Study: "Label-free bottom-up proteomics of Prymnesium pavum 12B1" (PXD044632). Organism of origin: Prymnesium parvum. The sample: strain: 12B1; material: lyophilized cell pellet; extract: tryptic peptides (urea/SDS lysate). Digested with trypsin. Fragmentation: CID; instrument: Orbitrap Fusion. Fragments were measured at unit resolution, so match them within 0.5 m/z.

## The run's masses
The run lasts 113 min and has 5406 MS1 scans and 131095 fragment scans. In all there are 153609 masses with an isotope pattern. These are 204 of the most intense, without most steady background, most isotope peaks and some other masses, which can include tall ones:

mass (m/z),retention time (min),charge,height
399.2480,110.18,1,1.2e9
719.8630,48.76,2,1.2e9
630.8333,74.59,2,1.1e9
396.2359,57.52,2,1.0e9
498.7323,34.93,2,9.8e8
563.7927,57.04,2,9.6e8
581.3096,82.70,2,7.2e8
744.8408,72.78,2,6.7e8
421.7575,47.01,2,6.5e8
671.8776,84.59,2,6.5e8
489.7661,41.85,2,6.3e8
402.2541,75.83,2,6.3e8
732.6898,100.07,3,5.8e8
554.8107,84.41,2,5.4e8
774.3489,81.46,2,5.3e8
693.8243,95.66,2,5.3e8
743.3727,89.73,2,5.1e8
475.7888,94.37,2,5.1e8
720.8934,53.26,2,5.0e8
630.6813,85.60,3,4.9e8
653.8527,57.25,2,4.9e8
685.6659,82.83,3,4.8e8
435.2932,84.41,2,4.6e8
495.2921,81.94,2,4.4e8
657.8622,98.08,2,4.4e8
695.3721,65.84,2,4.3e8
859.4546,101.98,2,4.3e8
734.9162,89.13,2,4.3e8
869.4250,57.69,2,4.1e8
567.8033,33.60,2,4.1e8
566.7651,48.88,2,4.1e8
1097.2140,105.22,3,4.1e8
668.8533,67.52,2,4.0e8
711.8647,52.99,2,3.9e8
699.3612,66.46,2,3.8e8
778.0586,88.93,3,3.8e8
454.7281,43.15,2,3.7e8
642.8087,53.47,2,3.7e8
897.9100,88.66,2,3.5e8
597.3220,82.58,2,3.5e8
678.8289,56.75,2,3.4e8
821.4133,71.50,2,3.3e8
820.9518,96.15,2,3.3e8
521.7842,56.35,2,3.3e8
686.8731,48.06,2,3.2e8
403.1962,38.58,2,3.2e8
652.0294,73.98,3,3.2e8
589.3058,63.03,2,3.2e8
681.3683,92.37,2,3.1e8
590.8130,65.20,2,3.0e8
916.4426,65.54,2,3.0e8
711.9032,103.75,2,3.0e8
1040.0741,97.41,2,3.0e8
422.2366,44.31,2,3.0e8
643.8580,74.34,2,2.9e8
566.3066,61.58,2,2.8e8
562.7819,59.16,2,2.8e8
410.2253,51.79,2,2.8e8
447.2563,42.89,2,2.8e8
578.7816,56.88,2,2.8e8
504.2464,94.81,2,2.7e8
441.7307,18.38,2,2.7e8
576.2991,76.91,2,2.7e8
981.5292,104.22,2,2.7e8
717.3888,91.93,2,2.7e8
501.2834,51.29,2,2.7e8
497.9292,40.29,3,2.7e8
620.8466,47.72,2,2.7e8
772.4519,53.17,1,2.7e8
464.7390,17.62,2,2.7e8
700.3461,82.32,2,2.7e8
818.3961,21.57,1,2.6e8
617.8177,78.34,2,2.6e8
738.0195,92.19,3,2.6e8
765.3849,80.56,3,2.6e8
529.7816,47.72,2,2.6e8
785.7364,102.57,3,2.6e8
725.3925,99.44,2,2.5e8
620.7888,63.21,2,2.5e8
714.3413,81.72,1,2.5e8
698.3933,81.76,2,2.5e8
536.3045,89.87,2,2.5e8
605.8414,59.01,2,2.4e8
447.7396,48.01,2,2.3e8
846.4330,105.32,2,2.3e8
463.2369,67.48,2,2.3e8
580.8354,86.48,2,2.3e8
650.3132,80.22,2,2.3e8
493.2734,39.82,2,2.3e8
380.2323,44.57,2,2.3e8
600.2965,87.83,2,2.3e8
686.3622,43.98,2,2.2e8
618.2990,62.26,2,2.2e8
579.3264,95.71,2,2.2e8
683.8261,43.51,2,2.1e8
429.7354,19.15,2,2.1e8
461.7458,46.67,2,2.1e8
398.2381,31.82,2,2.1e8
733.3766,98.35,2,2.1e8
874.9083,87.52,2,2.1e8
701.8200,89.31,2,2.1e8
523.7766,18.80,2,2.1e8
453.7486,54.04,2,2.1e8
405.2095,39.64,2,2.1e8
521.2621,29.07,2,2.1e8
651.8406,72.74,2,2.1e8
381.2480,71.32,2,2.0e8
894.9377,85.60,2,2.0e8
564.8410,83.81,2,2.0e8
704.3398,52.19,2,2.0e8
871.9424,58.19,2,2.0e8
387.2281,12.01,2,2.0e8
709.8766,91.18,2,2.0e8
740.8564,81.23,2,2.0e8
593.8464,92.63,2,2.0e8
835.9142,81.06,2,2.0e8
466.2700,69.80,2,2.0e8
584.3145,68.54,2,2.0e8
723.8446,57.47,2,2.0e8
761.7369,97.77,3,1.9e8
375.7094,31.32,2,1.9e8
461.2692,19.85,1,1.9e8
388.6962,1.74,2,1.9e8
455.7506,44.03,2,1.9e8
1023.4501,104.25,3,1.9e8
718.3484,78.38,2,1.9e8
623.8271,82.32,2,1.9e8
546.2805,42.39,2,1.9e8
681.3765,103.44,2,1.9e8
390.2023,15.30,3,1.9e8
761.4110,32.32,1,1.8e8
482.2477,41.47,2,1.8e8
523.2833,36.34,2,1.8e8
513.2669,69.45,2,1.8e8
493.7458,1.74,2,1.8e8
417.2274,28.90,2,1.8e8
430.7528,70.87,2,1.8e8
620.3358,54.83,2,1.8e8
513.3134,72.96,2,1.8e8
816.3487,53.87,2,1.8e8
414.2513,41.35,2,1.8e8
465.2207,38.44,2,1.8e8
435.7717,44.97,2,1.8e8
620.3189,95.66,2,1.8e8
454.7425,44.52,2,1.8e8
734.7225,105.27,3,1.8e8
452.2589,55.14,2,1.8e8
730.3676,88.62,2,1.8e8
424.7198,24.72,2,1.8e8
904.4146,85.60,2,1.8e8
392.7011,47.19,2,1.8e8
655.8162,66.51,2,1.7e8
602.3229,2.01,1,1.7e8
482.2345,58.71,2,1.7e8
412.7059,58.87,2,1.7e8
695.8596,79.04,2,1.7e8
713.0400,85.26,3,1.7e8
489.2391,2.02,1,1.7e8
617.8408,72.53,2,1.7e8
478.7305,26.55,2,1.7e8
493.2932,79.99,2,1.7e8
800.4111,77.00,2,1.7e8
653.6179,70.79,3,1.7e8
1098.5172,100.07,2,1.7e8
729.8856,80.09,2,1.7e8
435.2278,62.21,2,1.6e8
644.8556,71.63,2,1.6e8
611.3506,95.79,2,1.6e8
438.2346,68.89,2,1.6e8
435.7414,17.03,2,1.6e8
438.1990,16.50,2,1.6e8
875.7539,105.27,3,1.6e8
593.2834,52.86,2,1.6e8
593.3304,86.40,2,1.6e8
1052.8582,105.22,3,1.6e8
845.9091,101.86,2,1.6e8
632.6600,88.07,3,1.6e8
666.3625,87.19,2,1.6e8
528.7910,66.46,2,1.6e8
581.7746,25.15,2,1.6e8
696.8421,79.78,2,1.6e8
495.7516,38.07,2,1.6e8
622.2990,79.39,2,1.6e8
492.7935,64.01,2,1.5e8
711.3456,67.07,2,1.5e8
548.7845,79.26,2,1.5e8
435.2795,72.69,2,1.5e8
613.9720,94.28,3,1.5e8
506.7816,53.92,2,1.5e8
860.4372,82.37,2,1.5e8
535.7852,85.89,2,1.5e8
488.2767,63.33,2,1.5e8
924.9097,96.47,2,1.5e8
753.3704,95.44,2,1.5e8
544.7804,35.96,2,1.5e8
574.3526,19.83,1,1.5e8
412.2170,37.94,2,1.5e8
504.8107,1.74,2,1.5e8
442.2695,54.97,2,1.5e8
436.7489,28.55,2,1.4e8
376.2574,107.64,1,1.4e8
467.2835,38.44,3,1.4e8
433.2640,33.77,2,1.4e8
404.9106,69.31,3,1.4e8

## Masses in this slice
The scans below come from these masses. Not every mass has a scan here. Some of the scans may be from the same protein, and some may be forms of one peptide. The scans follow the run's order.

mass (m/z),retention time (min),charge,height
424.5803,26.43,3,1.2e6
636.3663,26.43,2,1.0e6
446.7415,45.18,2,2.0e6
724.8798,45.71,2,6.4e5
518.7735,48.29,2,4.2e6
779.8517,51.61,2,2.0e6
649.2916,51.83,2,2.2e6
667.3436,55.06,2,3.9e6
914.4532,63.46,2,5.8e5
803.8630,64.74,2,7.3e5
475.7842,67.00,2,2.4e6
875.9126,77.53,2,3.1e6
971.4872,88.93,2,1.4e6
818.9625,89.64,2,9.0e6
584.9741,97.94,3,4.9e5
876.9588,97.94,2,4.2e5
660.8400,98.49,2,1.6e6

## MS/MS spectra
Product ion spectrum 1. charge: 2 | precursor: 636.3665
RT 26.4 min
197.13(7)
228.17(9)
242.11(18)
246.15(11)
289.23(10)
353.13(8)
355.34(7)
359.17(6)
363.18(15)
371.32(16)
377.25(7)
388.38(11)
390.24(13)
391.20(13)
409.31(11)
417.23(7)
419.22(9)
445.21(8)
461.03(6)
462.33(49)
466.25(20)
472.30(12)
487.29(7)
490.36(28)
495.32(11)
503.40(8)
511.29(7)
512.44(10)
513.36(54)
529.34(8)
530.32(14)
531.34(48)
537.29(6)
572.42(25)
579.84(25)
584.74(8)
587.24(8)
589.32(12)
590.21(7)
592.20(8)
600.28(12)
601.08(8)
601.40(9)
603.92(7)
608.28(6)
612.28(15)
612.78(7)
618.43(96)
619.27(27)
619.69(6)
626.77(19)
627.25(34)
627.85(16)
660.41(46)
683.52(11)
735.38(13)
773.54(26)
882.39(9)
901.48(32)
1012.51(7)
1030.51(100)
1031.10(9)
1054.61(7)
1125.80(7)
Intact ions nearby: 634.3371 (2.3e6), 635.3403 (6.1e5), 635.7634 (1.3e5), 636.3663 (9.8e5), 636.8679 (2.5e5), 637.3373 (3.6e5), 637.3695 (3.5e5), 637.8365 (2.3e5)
Putative peptide: LKEQLAQATAAK
Certainty: almost certain
From: non-specific serine/threonine protein kinase (AB1Y20_005654, A0AB34J4S6)
Peak annotations: b2 242.11; y3 289.23; b3-H2O 353.13; b3 371.32; y4 390.24; y11^2+ 579.84; y6 589.32; b5 612.28; p-H2O^2+ 627.25; y7 660.41; b6 683.52; y8 773.54; b8 882.39; y9 901.48; y10-H2O 1012.51; y10 1030.51; b10 1054.61; b11 1125.80

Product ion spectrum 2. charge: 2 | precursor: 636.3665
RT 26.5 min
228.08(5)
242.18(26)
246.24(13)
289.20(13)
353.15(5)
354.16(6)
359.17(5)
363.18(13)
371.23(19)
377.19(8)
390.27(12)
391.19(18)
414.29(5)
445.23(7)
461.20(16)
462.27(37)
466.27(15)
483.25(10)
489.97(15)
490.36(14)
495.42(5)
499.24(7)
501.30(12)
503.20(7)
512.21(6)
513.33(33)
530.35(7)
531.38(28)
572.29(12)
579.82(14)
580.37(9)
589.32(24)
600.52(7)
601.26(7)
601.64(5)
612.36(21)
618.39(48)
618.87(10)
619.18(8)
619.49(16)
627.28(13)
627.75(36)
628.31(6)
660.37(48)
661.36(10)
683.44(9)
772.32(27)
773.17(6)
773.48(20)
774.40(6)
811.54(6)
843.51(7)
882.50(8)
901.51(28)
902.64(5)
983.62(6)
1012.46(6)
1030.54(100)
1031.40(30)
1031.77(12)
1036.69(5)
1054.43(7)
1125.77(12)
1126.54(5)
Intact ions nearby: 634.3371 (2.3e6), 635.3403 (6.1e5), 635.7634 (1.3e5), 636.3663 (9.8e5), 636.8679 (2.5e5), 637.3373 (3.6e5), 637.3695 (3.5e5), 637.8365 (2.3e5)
The same precursor as scan 1 and at about the same time. Shared peaks include scan 1's y3, y4, y6, y7, y8, y9, y10 and y11^2+.
Putative peptide: LKEQLAQATAAK
Certainty: almost certain
From: non-specific serine/threonine protein kinase (AB1Y20_005654, A0AB34J4S6)
Peak annotations: b2 242.18; y3 289.20; b3-H2O 353.15; b3-NH3 354.16; b3 371.23; y4 390.27; y5 461.20; b4 499.24; y6-NH3 572.29; y11^2+ 579.82; y6 589.32; b5 612.36; p-H2O^2+ 627.75; y7 660.37; y7 isotope 661.36; b6 683.44; y8 773.48; y8 isotope 774.40; b7 811.54; b8 882.50; y9 901.51; y9 isotope 902.64; b9 983.62; y10-H2O 1012.46; y10 1030.54; y10 isotope 1031.40; b10-H2O 1036.69; b11 1125.77

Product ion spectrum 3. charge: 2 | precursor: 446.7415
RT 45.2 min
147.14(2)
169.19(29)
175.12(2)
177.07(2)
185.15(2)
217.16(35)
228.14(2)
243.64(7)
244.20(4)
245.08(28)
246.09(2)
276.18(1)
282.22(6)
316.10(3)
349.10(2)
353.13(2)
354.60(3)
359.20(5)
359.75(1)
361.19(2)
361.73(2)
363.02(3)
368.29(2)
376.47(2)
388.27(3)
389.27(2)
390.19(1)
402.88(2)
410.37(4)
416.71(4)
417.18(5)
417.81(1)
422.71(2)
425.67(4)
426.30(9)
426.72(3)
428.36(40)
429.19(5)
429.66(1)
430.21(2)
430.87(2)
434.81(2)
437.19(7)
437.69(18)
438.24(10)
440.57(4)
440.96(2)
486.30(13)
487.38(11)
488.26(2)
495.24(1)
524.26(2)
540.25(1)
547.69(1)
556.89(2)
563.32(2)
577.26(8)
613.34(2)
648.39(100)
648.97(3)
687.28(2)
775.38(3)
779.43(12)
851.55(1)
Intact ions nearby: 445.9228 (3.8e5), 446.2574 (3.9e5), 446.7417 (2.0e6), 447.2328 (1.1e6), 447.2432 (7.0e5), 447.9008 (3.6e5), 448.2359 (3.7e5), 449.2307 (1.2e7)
Putative peptide: LMADLTTK
Certainty: almost certain
From: Anoctamin transmembrane domain-containing protein (AB1Y20_020382, A0AB34JXU6)
Peak annotations: a2 217.16; b2 245.08; b3 316.10; p-H2O^2+ 437.69; y5 577.26; y6 648.39; y7 779.43

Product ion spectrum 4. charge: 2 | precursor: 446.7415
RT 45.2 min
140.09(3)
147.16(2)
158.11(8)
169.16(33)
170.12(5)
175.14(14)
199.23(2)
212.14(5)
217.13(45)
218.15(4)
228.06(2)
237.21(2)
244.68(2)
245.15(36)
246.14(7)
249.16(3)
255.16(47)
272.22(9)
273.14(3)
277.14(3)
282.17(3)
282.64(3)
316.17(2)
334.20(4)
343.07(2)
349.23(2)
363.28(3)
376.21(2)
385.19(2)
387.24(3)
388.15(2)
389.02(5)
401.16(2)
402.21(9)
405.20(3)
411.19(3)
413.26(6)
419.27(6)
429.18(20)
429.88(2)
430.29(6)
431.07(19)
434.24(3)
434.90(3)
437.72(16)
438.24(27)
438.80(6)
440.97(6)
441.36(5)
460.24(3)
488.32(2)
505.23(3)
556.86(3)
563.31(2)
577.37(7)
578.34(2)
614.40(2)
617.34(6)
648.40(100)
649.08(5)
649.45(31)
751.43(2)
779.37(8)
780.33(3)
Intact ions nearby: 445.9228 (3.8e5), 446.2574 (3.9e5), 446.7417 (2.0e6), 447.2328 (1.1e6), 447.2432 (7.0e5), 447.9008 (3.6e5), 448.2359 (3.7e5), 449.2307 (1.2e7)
Same precursor as scan 3 and at about the same time. Recurring here: scan 3's b2, b3, y5, y6 and y7.
Putative peptide: LMADLTTK
Certainty: almost certain
From: Anoctamin transmembrane domain-containing protein (AB1Y20_020382, A0AB34JXU6)
Peak annotations: y1 147.16; a2 217.13; b2 245.15; b3 316.17; y3 349.23; b4-H2O 413.26; b4 431.07; p-H2O^2+ 437.72; y5 577.37; y5 isotope 578.34; a6 617.34; y6 648.40; y7 779.37; y7 isotope 780.33

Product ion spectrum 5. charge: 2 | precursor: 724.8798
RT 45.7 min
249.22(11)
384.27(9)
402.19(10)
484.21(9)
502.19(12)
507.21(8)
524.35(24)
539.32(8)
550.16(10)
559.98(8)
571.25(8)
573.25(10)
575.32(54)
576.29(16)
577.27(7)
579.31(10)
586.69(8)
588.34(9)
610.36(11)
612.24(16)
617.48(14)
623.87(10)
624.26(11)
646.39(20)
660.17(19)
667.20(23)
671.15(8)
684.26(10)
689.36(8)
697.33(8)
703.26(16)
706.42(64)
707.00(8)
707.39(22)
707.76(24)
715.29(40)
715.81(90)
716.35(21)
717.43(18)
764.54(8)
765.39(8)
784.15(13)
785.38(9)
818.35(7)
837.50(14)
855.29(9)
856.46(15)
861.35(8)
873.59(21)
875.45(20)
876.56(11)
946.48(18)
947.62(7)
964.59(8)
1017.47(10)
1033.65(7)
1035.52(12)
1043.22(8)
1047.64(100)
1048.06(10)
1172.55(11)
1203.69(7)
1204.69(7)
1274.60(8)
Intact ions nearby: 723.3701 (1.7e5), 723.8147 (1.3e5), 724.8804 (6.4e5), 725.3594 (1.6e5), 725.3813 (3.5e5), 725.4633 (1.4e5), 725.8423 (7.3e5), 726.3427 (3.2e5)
Putative peptide: unassigned

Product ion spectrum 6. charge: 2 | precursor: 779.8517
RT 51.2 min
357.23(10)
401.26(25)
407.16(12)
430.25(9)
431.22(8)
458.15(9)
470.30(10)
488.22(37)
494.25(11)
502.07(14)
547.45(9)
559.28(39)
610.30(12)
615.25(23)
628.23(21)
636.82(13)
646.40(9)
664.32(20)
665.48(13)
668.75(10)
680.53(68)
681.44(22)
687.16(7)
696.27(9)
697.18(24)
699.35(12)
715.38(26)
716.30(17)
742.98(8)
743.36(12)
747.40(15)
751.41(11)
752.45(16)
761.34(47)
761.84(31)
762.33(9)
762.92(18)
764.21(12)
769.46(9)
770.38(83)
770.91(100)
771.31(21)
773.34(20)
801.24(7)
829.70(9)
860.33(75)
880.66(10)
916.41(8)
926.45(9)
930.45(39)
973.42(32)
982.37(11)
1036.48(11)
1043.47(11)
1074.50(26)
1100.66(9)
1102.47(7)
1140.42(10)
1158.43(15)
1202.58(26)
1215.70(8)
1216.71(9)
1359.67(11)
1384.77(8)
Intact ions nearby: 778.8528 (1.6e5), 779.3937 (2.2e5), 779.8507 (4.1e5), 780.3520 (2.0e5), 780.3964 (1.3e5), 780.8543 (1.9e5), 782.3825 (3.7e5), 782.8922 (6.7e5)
Putative peptide: unassigned

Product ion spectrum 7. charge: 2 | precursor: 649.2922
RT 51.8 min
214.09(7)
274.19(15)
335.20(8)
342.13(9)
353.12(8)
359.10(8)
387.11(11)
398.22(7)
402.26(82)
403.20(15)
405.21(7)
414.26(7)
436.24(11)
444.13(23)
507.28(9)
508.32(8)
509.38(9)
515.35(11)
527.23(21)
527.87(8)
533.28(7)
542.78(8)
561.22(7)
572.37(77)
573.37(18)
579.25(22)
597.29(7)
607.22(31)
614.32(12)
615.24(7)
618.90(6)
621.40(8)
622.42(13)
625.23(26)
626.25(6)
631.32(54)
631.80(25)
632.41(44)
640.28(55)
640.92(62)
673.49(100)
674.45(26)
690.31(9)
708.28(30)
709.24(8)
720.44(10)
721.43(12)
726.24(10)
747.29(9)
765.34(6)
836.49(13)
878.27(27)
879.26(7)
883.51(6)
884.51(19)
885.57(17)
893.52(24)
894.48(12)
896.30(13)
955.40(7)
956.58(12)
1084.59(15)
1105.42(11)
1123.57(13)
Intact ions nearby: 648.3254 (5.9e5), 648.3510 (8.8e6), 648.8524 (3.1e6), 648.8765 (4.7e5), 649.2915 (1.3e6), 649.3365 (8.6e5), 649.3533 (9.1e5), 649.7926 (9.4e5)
Putative peptide: EDC(+57.02)GYTGIQVR
Certainty: almost certain
From: Anoctamin transmembrane domain-containing protein (AB1Y20_020382, A0AB34JXU6)
Peak annotations: y2 274.19; b3-H2O 387.11; y3 402.26; y3 isotope 403.20; b3 405.21; b4-H2O 444.13; y4 515.35; y9^2+ 527.23; y5 572.37; y5 isotope 573.37; a5 597.29; b5-H2O 607.22; b5 625.23; b5 isotope 626.25; p-H2O^2+ 640.28; y6 673.49; y6 isotope 674.45; b6-H2O 708.28; b6 726.24; b7-H2O 765.34; y7 836.49; b8-H2O 878.27; b8-H2O isotope 879.26; y8 893.52; y8 isotope 894.48; b8 896.30; b10-H2O 1105.42; b10 1123.57

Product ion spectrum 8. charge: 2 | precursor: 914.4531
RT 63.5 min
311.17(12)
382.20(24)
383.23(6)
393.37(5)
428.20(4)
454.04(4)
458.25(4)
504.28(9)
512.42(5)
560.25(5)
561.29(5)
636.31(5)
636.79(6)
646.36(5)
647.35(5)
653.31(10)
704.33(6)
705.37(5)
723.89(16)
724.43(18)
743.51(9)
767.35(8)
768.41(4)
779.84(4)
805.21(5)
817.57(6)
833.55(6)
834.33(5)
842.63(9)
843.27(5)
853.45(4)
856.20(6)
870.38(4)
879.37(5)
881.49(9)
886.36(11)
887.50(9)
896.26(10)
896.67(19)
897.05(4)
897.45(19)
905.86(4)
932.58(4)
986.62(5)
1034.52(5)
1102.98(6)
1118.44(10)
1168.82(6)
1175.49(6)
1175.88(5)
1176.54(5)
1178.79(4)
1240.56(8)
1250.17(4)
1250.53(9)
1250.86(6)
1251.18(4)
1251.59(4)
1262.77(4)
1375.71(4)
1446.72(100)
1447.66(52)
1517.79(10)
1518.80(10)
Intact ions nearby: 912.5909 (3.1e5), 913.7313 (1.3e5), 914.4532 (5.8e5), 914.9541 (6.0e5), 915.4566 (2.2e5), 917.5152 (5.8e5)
Putative peptide: APAAAPSSGGEVETVVETR
Certainty: almost certain
From: EF-hand domain-containing protein (AB1Y20_000849, A0AB34KAX5)
Peak annotations: b4 311.17; b5 382.20; b5 isotope 383.23; y4 504.28; b8-NH3 636.31; b8 653.31; y6 704.33; y14^2+ 723.89; b10 767.35; b10 isotope 768.41; y7 833.55; b11 896.26; y8 932.58; y10 1118.44; y11 1175.49; y14 1446.72; y14 isotope 1447.66; y15 1517.79; y15 isotope 1518.80

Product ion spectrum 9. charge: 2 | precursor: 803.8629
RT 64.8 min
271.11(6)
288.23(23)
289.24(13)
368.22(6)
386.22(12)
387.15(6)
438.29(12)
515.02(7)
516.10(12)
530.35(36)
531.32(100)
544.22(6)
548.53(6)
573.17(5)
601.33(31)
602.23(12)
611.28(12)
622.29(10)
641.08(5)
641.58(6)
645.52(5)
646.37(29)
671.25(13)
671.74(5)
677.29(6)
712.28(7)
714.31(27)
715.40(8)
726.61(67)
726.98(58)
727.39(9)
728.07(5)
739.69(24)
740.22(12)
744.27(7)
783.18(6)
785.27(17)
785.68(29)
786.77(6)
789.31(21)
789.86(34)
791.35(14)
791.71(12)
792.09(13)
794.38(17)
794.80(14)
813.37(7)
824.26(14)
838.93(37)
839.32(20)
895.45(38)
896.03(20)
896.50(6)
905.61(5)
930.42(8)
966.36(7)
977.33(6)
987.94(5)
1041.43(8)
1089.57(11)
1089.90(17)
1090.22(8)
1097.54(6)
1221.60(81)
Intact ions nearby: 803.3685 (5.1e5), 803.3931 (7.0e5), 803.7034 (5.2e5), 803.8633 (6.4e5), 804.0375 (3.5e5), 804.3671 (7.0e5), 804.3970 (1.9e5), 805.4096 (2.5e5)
Putative peptide: ADAQPSAAAFENVC(+57.02)R
Certainty: highly likely
From: non-specific serine/threonine protein kinase (AB1Y20_005654, A0AB34J4S6)
Peak annotations: b4-H2O 368.22; b4 386.22; y4-H2O 530.35; y4-NH3 531.32; y4 548.53; y11^2+ 611.28; y5 677.29; b8 712.28; p-H2O^2+ 794.80; y6 824.26; y7 895.45; b10 930.42; y8 966.36; b11-H2O 1041.43; y11 1221.60

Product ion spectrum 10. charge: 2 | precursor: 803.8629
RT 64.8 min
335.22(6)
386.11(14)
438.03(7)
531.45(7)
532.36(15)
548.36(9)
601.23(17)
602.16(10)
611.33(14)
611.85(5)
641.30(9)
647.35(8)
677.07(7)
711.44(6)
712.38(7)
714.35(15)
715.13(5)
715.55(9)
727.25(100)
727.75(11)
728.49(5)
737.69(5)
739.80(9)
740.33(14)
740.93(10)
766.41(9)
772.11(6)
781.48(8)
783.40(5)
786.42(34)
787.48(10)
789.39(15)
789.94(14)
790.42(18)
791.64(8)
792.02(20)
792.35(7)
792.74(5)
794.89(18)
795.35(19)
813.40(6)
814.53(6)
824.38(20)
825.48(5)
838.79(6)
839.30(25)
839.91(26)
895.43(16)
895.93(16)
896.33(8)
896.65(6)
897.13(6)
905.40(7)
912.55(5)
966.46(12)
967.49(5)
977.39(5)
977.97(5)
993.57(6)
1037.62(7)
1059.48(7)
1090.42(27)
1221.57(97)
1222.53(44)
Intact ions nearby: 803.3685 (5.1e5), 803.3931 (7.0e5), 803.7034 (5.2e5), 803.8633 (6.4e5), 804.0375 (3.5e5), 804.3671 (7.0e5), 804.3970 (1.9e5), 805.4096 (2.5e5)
Same precursor as scan 9 and at about the same time. The peaks in common include scan 9's b4, b8, y4, y6, y7, y8, y11 and y11^2+.
Putative peptide: ADAQPSAAAFENVC(+57.02)R
Certainty: almost certain
From: non-specific serine/threonine protein kinase (AB1Y20_005654, A0AB34J4S6)
Peak annotations: y2 335.22; b4 386.11; y4 548.36; y11^2+ 611.33; b7 641.30; b8 712.38; b9-NH3 766.41; b9 783.40; p-H2O^2+ 794.89; y6 824.38; y6 isotope 825.48; y7 895.43; b10-H2O 912.55; y8 966.46; y8 isotope 967.49; y9 1037.62; b11 1059.48; y11 1221.57; y11 isotope 1222.53

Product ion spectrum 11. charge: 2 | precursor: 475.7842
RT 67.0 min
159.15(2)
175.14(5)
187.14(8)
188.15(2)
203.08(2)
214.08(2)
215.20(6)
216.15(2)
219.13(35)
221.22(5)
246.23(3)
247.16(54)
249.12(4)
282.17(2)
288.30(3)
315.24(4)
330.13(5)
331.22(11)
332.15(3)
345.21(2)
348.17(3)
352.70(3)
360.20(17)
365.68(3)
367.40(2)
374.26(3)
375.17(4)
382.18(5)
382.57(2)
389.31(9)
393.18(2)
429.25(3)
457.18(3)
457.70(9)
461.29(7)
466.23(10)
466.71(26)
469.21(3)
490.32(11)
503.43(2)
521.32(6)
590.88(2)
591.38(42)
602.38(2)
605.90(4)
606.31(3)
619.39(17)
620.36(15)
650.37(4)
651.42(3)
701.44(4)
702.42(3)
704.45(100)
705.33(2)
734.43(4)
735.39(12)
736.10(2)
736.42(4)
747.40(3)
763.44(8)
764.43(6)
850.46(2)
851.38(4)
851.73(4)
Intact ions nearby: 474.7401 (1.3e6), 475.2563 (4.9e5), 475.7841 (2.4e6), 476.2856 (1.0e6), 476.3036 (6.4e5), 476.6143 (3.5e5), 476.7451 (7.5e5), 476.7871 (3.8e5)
Putative peptide: VFITTTLR
Certainty: almost certain
From: Anoctamin transmembrane domain-containing protein (AB1Y20_020382, A0AB34JXU6)
Peak annotations: y1 175.14; a2 219.13; b2 247.16; y2 288.30; y6^2+ 352.70; b3 360.20; y3 389.31; b4 461.29; p-H2O^2+ 466.71; y4 490.32; y5 591.38; y6 704.45; y6 isotope 705.33

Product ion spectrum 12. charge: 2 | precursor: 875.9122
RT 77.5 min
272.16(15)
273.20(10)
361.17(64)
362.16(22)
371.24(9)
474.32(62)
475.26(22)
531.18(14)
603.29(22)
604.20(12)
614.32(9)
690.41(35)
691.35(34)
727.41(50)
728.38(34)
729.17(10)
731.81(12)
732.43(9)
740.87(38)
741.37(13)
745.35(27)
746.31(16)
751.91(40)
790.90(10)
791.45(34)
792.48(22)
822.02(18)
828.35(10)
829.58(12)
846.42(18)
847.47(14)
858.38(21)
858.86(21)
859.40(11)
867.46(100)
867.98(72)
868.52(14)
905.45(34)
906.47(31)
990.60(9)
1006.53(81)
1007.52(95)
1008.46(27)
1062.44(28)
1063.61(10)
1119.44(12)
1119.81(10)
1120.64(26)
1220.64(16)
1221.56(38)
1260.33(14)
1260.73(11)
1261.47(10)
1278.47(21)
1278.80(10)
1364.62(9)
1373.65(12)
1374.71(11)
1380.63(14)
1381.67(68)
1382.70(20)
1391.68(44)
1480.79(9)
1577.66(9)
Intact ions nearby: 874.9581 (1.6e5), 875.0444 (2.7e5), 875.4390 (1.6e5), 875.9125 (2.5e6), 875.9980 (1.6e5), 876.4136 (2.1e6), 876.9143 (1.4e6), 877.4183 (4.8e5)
Putative peptide: DGVVC(+57.02)TITNTSEIGER
Certainty: almost certain
From: Pyruvate kinase (AB1Y20_016276, A0AB34IEQ0)
Peak annotations: b3 272.16; y3 361.17; y3 isotope 362.16; b4 371.24; y4 474.32; y4 isotope 475.26; b5 531.18; y5 603.29; b6-H2O 614.32; y6 690.41; b7-H2O 727.41; b7 745.35; b7 isotope 746.31; y7 791.45; y7 isotope 792.48; b8-H2O 828.35; b8 846.42; y8 905.45; y9 1006.53; y11 1220.64; b13-NH3 1373.65; b13-NH3 isotope 1374.71; y12 1380.63

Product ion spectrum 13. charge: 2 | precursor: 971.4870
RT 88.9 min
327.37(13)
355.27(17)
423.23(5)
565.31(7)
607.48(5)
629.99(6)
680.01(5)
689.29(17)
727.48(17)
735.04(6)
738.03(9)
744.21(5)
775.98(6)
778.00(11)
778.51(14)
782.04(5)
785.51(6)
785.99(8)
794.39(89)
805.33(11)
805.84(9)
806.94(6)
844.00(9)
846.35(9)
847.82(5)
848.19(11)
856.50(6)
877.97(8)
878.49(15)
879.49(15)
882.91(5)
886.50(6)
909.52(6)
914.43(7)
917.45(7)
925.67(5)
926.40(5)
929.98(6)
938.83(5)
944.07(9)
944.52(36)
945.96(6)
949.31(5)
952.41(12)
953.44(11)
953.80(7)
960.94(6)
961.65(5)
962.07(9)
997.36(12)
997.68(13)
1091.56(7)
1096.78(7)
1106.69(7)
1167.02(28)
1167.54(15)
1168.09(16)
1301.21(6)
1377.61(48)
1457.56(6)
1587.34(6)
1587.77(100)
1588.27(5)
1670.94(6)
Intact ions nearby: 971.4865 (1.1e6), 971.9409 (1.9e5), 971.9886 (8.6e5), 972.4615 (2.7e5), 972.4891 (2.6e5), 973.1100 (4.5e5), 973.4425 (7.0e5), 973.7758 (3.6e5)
Putative peptide: ALAVPLPTNLDTESESER
Certainty: highly likely
From: EF-hand domain-containing protein (AB1Y20_000849, A0AB34KAX5)
Peak annotations: a4 327.37; b4 355.27; b6 565.31; y5 607.48; y12^2+ 689.29; y14^2+ 794.39; y15^2+ 844.00; y16^2+ 879.49; y8 952.41; y12 1377.61; y14 1587.77

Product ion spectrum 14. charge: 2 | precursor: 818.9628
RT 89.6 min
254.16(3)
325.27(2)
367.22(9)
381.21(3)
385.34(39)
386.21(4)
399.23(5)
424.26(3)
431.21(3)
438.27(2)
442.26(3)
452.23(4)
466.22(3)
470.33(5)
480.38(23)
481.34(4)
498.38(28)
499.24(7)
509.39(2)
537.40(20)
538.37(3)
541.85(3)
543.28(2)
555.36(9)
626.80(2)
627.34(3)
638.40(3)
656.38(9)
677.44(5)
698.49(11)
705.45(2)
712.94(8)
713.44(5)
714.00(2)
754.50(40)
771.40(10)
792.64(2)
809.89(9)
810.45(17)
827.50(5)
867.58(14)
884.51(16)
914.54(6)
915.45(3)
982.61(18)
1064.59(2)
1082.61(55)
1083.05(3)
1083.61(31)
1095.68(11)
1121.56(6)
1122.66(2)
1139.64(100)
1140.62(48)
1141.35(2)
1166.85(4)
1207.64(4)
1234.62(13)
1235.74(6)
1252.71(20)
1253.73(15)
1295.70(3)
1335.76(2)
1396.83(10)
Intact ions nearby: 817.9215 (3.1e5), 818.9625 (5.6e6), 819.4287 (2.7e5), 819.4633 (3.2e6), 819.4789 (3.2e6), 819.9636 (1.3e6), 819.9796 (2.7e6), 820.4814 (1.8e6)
Putative peptide: LVATIGPASEAELPLR
Certainty: almost certain
From: Pyruvate kinase (AB1Y20_016276, A0AB34IEQ0)
Peak annotations: b4-H2O 367.22; y3 or b4 385.34; a5 470.33; b5-H2O or y4-H2O 480.38; y4 or b5 498.38; b6-H2O 537.40; y10^2+ 541.85; b6 555.36; y5 627.34; y13^2+ 677.44; y6 698.49; b8-H2O 705.45; y14^2+ 712.94; b9-H2O 792.64; p-H2O^2+ 809.89; y7 827.50; y8 914.54; y8 isotope 915.45; a11 982.61; y10-H2O 1064.59; y10 1082.61; y11 1139.64; y11 isotope 1140.62; b13-H2O or y12-H2O 1234.62; y12 or b13 1252.71; y13-H2O 1335.76

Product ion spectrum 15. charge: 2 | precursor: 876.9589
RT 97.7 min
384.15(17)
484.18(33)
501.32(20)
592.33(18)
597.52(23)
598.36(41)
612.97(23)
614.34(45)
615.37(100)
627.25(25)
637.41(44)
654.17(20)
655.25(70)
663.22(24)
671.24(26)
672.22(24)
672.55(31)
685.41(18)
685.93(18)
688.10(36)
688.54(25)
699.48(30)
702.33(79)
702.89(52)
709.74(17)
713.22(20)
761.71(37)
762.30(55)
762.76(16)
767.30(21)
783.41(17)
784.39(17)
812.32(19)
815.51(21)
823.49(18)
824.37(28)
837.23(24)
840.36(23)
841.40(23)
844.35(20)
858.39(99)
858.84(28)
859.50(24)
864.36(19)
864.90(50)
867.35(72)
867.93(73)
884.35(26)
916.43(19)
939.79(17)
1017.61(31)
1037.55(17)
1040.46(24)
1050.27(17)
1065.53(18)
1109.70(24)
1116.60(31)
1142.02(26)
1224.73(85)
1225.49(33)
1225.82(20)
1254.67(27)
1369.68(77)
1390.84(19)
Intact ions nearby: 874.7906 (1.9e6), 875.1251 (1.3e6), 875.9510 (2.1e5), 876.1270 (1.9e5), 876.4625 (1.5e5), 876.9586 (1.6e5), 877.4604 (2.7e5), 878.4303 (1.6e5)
Putative peptide: GVNLPGVVTDLPPMSEK
Certainty: highly likely
From: Pyruvate kinase (AB1Y20_016276, A0AB34IEQ0)
Peak annotations: b4 384.15; b7 637.41; y6-NH3 671.24; y13^2+ 685.41; y6 688.10; y7-H2O 783.41; p-H2O^2+ 867.93; y8 916.43; y9 1017.61; b11 1065.53; y10 1116.60; y12-H2O 1254.67; y13 1369.68; b14 1390.84

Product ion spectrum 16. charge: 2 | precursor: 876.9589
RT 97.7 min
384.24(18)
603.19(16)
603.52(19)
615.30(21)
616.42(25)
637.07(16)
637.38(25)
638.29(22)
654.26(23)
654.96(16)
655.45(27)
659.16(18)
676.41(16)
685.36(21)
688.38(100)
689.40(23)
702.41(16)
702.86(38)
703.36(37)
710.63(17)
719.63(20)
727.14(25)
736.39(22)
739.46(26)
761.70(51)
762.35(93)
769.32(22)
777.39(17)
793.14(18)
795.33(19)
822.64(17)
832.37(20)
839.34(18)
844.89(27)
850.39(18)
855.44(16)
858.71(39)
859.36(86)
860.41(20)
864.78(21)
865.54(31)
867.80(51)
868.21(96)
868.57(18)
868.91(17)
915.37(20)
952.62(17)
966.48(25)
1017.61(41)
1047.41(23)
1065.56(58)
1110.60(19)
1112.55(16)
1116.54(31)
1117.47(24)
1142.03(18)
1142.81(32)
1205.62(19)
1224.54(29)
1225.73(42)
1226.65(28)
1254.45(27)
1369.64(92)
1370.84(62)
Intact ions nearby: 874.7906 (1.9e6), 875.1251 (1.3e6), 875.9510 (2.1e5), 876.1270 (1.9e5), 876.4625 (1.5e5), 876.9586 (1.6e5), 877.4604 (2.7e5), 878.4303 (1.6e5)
The same precursor as scan 15 and at about the same time. Shared peaks include scan 15's b4, b7, b11, y6, y9, y10, y13 and y13^2+.
Putative peptide: GVNLPGVVTDLPPMSEK
Certainty: highly likely
From: Pyruvate kinase (AB1Y20_016276, A0AB34IEQ0)
Peak annotations: b4 384.24; y12^2+ 637.07; b7 637.38; y13^2+ 685.36; y6 688.38; y6 isotope 689.40; b8 736.39; p-H2O^2+ 868.21; b10 952.62; y9 1017.61; b11 1065.56; y10 1116.54; y10 isotope 1117.47; y13 1369.64

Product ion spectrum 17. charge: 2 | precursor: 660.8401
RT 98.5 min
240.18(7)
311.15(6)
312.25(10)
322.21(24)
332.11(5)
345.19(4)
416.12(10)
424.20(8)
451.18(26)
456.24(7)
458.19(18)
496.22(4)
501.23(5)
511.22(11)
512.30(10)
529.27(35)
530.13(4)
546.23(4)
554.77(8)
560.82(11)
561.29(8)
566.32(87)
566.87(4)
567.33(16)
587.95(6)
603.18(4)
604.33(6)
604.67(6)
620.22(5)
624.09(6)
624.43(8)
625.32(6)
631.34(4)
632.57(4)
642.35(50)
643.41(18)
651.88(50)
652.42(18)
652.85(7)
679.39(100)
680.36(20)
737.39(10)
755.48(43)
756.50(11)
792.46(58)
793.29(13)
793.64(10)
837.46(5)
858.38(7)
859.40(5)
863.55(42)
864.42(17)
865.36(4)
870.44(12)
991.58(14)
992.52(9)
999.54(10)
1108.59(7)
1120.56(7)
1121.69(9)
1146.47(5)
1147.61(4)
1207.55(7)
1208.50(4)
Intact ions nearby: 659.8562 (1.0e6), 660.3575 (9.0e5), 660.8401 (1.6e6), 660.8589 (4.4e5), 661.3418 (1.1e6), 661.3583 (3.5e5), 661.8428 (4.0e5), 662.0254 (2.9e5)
Putative peptide: ISEQALLDEFR
Certainty: almost certain
From: non-specific serine/threonine protein kinase (AB1Y20_005654, A0AB34J4S6)
Peak annotations: b3-H2O 312.25; y2 322.21; y3 451.18; b4 458.19; y8^2+ 496.22; b5-H2O 511.22; b5 529.27; b5 isotope 530.13; y9^2+ 560.82; y4 566.32; y10^2+ 604.33; b6-H2O 624.43; b6 642.35; b6 isotope 643.41; p-H2O^2+ 651.88; y5 679.39; y5 isotope 680.36; b7-H2O 737.39; b7 755.48; b7 isotope 756.50; y6 792.46; y6 isotope 793.29; y7 863.55; y7 isotope 864.42; b8 870.44; y8 991.58; y8 isotope 992.52; b9 999.54; y9 1120.56; b10 1146.47; b10 isotope 1147.61; y10 1207.55; y10 isotope 1208.50

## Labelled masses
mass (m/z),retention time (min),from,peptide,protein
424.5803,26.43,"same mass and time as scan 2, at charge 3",LKEQLAQATAAK,non-specific serine/threonine protein kinase (A0AB34J4S6)
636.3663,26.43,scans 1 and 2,LKEQLAQATAAK,non-specific serine/threonine protein kinase (A0AB34J4S6)
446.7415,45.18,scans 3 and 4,LMADLTTK,Anoctamin transmembrane domain-containing protein (A0AB34JXU6)
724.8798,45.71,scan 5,unknown,-
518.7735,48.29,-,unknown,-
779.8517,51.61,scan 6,unknown,-
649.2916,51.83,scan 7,EDC(+57.02)GYTGIQVR,Anoctamin transmembrane domain-containing protein (A0AB34JXU6)
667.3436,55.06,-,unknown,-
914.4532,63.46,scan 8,APAAAPSSGGEVETVVETR,EF-hand domain-containing protein (A0AB34KAX5)
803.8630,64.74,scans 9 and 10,ADAQPSAAAFENVC(+57.02)R,non-specific serine/threonine protein kinase (A0AB34J4S6)
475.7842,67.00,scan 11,VFITTTLR,Anoctamin transmembrane domain-containing protein (A0AB34JXU6)
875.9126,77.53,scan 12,DGVVC(+57.02)TITNTSEIGER,Pyruvate kinase (A0AB34IEQ0)
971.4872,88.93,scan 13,ALAVPLPTNLDTESESER,EF-hand domain-containing protein (A0AB34KAX5)
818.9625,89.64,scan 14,LVATIGPASEAELPLR,Pyruvate kinase (A0AB34IEQ0)
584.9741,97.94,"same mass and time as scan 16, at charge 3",GVNLPGVVTDLPPMSEK,Pyruvate kinase (A0AB34IEQ0)
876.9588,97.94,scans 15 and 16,GVNLPGVVTDLPPMSEK,Pyruvate kinase (A0AB34IEQ0)
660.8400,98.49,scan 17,ISEQALLDEFR,non-specific serine/threonine protein kinase (A0AB34J4S6)

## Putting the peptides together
- Scans 1, 2, 9, 10 and 17: 3 peptides of non-specific serine/threonine protein kinase (AB1Y20_005654, A0AB34J4S6). These scans cover residues 257-267, 609-620 and 717-731 of its 951 residues.
- Scans 3, 4, 7 and 11: 3 peptides of Anoctamin transmembrane domain-containing protein (AB1Y20_020382, A0AB34JXU6). These scans cover residues 204-214, 336-343 and 399-406 of its 815 residues.
- Scans 8 and 13: 2 peptides of EF-hand domain-containing protein (AB1Y20_000849, A0AB34KAX5). These scans cover residues 539-557 and 608-625 of its 705 residues.
- Scans 12, 14, 15 and 16: 3 peptides of Pyruvate kinase (AB1Y20_016276, A0AB34IEQ0). These scans cover residues 30-45, 171-186 and 188-204 of its 527 residues.